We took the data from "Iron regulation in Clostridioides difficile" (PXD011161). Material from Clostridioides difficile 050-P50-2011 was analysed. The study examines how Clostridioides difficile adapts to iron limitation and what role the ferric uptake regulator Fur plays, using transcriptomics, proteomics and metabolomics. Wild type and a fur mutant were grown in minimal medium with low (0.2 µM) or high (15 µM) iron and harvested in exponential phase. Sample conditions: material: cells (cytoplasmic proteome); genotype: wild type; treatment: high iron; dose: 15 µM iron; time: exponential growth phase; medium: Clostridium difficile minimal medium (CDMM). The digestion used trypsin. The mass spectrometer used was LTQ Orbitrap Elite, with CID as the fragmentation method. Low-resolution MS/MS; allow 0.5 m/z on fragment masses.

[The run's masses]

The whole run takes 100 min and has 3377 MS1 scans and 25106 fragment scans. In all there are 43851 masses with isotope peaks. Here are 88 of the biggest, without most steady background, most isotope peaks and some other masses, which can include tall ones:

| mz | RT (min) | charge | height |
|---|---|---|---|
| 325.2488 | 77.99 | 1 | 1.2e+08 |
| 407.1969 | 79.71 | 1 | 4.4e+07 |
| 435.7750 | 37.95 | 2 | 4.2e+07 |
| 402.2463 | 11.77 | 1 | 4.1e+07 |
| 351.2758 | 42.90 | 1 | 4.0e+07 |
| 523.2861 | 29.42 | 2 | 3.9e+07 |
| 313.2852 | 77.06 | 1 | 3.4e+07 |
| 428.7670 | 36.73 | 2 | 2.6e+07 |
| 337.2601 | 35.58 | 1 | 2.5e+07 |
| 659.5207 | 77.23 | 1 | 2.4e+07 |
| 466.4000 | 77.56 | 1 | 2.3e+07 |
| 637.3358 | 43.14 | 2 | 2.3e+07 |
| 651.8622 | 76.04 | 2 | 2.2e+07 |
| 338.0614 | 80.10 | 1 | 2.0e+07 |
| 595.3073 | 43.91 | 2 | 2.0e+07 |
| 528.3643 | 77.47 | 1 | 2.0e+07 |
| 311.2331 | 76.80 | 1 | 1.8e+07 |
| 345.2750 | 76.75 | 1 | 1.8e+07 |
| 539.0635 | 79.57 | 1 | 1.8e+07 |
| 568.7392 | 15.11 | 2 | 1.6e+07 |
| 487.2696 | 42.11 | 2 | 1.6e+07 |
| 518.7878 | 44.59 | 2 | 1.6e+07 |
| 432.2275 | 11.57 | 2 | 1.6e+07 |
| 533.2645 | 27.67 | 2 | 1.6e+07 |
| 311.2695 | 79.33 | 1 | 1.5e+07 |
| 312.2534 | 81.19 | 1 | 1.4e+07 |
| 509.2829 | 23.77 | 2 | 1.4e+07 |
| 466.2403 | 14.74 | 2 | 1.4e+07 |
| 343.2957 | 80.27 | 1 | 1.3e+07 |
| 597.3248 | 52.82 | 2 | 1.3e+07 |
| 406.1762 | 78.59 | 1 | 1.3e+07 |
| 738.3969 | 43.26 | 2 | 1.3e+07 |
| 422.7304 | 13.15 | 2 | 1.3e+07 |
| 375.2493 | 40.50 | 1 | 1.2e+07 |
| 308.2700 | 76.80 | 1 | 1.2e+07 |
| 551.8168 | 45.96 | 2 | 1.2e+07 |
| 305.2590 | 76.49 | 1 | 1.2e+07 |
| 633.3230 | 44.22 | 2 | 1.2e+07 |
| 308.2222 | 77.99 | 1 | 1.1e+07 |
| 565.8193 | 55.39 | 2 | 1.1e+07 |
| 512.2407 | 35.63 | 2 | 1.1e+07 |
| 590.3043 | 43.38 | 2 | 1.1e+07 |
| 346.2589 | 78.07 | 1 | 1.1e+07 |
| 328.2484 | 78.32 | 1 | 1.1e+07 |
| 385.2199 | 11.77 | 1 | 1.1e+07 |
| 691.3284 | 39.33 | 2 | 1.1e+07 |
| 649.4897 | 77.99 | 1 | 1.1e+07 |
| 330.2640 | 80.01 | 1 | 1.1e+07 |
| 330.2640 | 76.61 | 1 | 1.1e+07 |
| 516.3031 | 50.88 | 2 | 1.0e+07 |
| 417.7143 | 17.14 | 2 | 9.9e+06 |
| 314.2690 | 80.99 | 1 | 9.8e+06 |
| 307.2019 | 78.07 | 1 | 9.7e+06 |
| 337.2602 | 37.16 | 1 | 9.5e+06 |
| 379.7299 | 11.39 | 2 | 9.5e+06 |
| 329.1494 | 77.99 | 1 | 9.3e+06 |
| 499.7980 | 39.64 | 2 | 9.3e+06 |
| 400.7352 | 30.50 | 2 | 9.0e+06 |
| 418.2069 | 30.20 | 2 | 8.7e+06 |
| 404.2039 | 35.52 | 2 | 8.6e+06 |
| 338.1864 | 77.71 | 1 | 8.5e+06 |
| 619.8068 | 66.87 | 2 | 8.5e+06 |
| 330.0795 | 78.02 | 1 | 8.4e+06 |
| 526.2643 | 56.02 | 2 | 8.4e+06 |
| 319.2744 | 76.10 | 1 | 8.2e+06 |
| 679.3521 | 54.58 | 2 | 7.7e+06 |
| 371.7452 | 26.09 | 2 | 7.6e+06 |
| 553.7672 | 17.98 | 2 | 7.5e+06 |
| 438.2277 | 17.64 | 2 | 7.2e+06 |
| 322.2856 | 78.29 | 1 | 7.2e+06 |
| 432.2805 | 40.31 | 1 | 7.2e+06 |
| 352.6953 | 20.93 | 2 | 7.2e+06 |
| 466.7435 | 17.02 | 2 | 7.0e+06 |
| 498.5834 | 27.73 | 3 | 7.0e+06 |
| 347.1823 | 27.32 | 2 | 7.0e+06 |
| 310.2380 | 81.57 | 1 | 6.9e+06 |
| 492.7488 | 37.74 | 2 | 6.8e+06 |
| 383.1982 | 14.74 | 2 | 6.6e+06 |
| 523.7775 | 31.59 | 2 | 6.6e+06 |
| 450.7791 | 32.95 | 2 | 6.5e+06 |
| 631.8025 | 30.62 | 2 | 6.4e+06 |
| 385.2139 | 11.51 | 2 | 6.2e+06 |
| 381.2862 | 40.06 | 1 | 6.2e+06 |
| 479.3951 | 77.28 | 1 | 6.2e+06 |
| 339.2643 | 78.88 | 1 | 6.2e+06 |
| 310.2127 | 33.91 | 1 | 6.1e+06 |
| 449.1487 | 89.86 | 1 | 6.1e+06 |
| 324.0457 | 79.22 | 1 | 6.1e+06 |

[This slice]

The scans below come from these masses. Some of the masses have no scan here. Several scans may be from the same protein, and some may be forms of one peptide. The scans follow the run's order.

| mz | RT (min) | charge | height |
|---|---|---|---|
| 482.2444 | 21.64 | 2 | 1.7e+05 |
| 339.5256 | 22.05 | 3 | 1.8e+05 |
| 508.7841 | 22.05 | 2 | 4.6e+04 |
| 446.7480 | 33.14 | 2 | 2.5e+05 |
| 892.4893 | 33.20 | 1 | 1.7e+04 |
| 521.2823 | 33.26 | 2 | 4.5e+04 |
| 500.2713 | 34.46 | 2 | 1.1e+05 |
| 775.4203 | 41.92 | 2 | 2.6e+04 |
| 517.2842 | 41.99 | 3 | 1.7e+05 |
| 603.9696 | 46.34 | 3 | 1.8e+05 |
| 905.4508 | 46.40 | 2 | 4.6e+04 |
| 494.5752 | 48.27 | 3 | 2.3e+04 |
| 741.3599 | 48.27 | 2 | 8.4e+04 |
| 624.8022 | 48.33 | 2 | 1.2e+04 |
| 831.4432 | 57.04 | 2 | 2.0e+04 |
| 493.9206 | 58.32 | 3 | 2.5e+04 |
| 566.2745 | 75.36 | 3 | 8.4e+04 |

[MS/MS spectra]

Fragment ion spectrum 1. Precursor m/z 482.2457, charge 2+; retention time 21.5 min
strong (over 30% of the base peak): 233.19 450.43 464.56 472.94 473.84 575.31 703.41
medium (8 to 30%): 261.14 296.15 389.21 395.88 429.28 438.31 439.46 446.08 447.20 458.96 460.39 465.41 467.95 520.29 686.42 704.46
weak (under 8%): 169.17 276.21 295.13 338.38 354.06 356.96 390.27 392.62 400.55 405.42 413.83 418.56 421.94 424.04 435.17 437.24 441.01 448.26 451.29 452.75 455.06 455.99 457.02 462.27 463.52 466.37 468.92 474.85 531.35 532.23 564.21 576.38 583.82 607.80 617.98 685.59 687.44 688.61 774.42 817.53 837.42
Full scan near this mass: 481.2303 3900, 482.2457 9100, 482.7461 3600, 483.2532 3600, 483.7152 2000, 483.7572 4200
Possible sequences:
* M[Oxidation]IQGEIEK (prob. 98%)
Ion assignments:
703.41: y6
575.31: y5
472.94: prec-H2O++
233.19: a2
389.21: b3 or y3
704.46: y6 isotope
686.42: y6-NH3
446.08: b4
261.14: b2
429.28: b4-NH3
576.38: y5 isotope
276.21: y2
817.53: b7
687.44: y6-NH3 isotope

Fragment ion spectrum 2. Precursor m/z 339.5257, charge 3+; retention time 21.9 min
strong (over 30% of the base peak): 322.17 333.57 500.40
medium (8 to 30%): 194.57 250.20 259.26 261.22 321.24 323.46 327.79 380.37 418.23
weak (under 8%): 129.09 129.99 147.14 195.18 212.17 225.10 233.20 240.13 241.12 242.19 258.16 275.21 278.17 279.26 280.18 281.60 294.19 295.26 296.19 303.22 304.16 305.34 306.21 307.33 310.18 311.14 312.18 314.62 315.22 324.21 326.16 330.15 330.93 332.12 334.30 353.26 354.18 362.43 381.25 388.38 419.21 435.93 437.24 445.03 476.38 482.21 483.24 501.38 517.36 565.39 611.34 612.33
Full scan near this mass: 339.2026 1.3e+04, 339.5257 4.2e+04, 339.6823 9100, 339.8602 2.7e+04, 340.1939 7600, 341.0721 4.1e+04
Possible sequences:
* QELEEIKK (prob. 99%)
Ion assignments:
333.57: prec-H2O+++
500.40: b4
323.46: y5++
380.37: y6++
194.57: y3++
259.26: y4++
241.12: b2-NH3
354.18: b3-NH3
501.38: b4 isotope
275.21: y2
353.26: b3-H2O

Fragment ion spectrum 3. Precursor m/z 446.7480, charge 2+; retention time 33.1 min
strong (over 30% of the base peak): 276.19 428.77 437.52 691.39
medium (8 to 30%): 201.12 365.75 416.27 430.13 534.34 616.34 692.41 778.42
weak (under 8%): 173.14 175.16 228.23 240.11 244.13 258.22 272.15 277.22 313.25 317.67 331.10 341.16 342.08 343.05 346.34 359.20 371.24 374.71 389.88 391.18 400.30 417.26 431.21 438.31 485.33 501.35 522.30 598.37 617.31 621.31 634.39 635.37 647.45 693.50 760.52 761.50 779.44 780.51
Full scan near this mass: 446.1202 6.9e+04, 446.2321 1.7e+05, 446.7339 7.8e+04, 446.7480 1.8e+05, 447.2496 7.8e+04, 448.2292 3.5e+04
Possible sequences:
* GSTIYVPR (prob. 99%)
Ion assignments:
437.52: prec-H2O++
534.34: y4
365.75: y6-H2O++
359.20: b4
341.16: b4-H2O
374.71: y6++
371.24: y3
272.15: y2
647.45: y5
522.30: b5
621.31: b6
175.16: y1

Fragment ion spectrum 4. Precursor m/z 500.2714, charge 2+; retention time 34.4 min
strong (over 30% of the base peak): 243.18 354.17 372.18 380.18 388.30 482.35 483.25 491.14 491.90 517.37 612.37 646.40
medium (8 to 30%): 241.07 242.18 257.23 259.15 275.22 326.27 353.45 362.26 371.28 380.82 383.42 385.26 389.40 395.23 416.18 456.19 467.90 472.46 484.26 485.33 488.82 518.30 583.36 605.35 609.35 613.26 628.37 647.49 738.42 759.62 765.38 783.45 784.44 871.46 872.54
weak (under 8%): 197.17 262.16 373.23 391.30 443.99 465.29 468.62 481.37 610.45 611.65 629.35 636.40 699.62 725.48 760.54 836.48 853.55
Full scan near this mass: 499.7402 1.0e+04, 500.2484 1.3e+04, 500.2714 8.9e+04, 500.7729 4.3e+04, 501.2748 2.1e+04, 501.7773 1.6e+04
Compared with scan 2, the neutral mass is about 17.03 Da lighter. The peaks in common include scan 2's y2, y4++ and y6++.
Possible sequences:
* [Gln->pyro-Glu]-QELEEIKK (prob. 99%)
Ion assignments:
517.37: y4
646.40: y5
491.14: prec-H2O++
354.17: b3
380.18: y6++
388.30: y3
612.37: b5
275.22: y2
628.37: y5-H2O
259.15: y4++
759.62: y6
871.46: y7-NH3
647.49: y5 isotope
518.30: y4 isotope
326.27: a3
371.28: y3-NH3 or y6-H2O++
613.26: b5 isotope
241.07: b2
389.40: y3 isotope
257.23: y2-H2O
465.29: b4-H2O
836.48: b7-NH3
725.48: b6
853.55: b7
760.54: y6 isotope

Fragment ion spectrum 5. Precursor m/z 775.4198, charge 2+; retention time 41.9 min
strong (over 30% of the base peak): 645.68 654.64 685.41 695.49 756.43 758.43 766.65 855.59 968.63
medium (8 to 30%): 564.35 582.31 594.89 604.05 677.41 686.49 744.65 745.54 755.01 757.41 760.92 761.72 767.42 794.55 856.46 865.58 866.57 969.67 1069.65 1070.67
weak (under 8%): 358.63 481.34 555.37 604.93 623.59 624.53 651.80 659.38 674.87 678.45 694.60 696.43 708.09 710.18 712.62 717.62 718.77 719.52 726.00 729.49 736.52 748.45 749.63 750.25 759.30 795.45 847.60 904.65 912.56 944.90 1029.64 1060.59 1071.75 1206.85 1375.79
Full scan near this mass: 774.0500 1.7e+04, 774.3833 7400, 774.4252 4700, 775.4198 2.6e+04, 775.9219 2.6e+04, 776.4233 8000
Possible sequences:
* IETHTIVAPGELNR (prob. 99%)
Ion assignments:
766.65: prec-H2O++
855.59: y8
756.43: y7
685.41: y6
654.64: y12++
695.49: b6
968.63: y9
865.58: b8
757.41: y7 isotope
856.46: y8 isotope
1069.65: y10
969.67: y9 isotope
564.35: b5-H2O
677.41: b6-H2O
582.31: b5
594.89: y11-H2O++
794.55: b7
1070.67: y10 isotope
686.49: y6 isotope
604.05: y11++
866.57: b8 isotope
481.34: b4
847.60: b8-H2O
696.43: b6 isotope
1375.79: b13
795.45: b7 isotope
1206.85: y11

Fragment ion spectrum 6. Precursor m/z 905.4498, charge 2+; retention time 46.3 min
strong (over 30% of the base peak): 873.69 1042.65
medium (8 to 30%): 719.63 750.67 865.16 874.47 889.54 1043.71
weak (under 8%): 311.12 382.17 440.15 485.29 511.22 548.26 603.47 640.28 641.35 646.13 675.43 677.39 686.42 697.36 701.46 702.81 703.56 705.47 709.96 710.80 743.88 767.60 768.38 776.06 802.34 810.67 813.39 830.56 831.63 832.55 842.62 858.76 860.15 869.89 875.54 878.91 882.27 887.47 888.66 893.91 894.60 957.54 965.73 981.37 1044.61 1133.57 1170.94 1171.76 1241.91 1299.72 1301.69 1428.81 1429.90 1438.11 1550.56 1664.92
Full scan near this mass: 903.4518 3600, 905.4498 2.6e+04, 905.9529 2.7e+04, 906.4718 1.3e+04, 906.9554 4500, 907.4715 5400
Possible sequences:
* M[Oxidation]YAEEKPDQVTEIIK (prob. 99%)
Ion assignments:
1042.65: y9
1043.71: y9 isotope
865.16: b7
750.67: y13++
719.63: b12++
830.56: y7
640.28: b5
1550.56: b13
768.38: b6
1299.72: y11
1428.81: y12
831.63: y7 isotope
511.22: b4
382.17: b3
603.47: y5
485.29: y4-NH3
1429.90: y12 isotope
311.12: b2

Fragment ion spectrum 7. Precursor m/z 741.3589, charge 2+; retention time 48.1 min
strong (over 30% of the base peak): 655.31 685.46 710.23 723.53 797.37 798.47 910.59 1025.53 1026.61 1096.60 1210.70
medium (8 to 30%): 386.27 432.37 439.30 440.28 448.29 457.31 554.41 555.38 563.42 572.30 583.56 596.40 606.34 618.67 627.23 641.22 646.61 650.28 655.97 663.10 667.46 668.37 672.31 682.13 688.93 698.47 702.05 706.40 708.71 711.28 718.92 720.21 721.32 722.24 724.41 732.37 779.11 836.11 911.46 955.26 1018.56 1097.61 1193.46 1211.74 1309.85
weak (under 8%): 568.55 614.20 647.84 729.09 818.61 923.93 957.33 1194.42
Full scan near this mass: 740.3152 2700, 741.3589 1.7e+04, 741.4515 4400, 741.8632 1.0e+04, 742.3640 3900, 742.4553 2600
Possible sequences:
* ATVNADLSFDTAEK (prob. 99%)
Ion assignments:
1025.53: y9
797.37: y7
710.23: y6
1026.61: y9 isotope
910.59: y8
798.47: y7 isotope
1096.60: y10
1210.70: y11
685.46: b7
655.31: y12++
667.46: b7-H2O
1211.74: y11 isotope
572.30: b6
732.37: prec-H2O++
1097.61: y10 isotope
911.46: y8 isotope
563.42: y5
439.30: b5-H2O
457.31: b5
448.29: y4
554.41: b6-H2O
386.27: b4
711.28: y6 isotope
1309.85: y12

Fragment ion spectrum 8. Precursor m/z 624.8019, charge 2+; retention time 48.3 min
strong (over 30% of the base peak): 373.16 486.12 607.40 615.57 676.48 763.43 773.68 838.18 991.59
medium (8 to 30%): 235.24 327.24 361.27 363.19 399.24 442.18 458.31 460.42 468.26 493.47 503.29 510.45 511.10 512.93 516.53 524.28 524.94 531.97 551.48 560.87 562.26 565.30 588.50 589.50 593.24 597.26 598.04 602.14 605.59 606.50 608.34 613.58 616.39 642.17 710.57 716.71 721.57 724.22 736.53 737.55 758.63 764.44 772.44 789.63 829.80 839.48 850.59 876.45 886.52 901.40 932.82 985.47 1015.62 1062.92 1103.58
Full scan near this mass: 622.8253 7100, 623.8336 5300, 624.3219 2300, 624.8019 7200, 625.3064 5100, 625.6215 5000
Possible sequences:
* DAADISAELESK (prob. 99%)
Ion assignments:
763.43: y7
615.57: prec-H2O++
991.59: y9
486.12: b5
373.16: b4
676.48: y6
876.45: y8
764.44: y7 isotope
458.31: a5 or y4-H2O
605.59: y5
1015.62: b10
531.97: y10++
363.19: y3
468.26: b5-H2O
886.52: b9

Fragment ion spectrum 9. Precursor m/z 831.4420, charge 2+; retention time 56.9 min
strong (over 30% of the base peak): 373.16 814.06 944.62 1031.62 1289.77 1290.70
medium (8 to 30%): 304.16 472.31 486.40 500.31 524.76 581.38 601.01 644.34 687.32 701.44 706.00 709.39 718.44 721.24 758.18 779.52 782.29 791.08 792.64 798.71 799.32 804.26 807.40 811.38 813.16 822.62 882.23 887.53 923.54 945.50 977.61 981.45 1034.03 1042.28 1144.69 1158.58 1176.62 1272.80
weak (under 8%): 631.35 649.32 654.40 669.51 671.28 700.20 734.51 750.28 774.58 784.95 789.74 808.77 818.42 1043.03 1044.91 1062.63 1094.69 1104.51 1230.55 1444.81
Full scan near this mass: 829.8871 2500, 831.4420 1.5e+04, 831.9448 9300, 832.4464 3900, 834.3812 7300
Possible sequences:
* SVM[Oxidation]ALISGSVTNIPEK (prob. 99%)
Ion assignments:
1289.77: b13
373.16: y3
1290.70: b13 isotope
944.62: y9
1031.62: y10
1144.69: y11
1272.80: b13-NH3
701.44: y6
822.62: prec-H2O++
1158.58: b12-H2O
945.50: y9 isotope
887.53: y8
1176.62: b12
718.44: b7
500.31: b5-H2O
486.40: y4
631.35: b6
1062.63: b11

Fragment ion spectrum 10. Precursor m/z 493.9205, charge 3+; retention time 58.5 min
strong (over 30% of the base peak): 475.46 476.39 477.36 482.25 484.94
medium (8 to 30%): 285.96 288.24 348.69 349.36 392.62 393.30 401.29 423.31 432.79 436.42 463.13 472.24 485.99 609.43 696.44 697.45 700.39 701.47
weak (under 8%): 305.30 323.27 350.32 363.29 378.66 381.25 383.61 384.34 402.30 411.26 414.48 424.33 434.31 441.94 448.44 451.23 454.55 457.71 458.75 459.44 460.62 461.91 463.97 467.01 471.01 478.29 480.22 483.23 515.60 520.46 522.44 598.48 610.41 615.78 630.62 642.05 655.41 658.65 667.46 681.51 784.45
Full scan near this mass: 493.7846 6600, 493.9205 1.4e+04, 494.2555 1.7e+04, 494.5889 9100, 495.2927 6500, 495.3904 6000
Possible sequences:
* VHITFGESSVFEK (prob. 99%)
Ion assignments:
432.79: y8-H2O++
696.44: y6
392.62: b7++
423.31: y3
436.42: b8++
609.43: y5
348.69: y6++
697.45: y6 isotope
598.48: b5
522.44: y4
655.41: b6
784.45: b7
610.41: y5 isotope

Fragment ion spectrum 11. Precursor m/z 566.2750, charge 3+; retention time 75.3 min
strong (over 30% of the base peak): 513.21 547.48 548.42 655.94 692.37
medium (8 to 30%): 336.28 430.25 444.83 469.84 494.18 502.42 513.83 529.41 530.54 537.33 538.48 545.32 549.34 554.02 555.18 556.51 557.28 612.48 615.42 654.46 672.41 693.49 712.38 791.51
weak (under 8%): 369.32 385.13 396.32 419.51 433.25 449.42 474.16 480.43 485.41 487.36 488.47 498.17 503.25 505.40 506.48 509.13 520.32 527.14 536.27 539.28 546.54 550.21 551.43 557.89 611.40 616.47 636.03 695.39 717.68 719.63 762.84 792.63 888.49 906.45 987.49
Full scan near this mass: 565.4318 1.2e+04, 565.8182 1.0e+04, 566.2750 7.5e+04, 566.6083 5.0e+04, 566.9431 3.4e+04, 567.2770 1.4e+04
Possible sequences:
* GDTLSVVSM[Oxidation]VFDPEGK (prob. 99%)
Ion assignments:
692.37: y6
513.21: y9++
655.94: y12++
469.84: y8++
545.32: y5
791.51: y7
612.48: y11++
672.41: b7
554.02: y10-H2O++
693.49: y6 isotope
430.25: y4
654.46: b7-H2O
712.38: y13++
444.83: b9-H2O++
792.63: y7 isotope
888.49: b9-H2O
906.45: b9
987.49: b10-H2O

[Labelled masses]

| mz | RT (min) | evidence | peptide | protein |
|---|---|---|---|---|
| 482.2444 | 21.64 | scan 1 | M[Oxidation]IQGEIEK | fliF |
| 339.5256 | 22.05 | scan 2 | QELEEIKK | fliF |
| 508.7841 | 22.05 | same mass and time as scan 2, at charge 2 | QELEEIKK | fliF |
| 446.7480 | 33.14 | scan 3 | GSTIYVPR | fliF |
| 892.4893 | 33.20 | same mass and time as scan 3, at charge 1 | GSTIYVPR | fliF |
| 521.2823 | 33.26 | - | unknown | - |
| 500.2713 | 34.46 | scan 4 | [Gln->pyro-Glu]-QELEEIKK | fliF |
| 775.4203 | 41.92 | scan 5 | IETHTIVAPGELNR | fliF |
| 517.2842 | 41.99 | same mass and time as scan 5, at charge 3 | IETHTIVAPGELNR | fliF |
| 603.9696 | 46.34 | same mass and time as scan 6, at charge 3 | M[Oxidation]YAEEKPDQVTEIIK | fliF |
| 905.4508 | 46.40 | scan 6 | M[Oxidation]YAEEKPDQVTEIIK | fliF |
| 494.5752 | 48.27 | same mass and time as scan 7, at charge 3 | ATVNADLSFDTAEK | fliF |
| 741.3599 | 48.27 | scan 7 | ATVNADLSFDTAEK | fliF |
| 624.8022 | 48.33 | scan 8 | DAADISAELESK | fliF |
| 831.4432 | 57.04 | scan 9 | SVM[Oxidation]ALISGSVTNIPEK | fliF |
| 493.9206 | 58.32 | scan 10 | VHITFGESSVFEK | fliF |
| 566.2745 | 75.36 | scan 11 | GDTLSVVSM[Oxidation]VFDPEGK | fliF |

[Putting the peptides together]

- Scans 1, 2, 3, 4, 5, 6, 7, 8, 9, 10 and 11: 10 peptides of Flagellar M-ring protein (fliF, Q18CY4). These scans cover residues 65-76, 84-91, 135-142, 155-167, 193-208, 276-289, 350-363, 397-412, 417-424 and 497-511 of its 516 residues.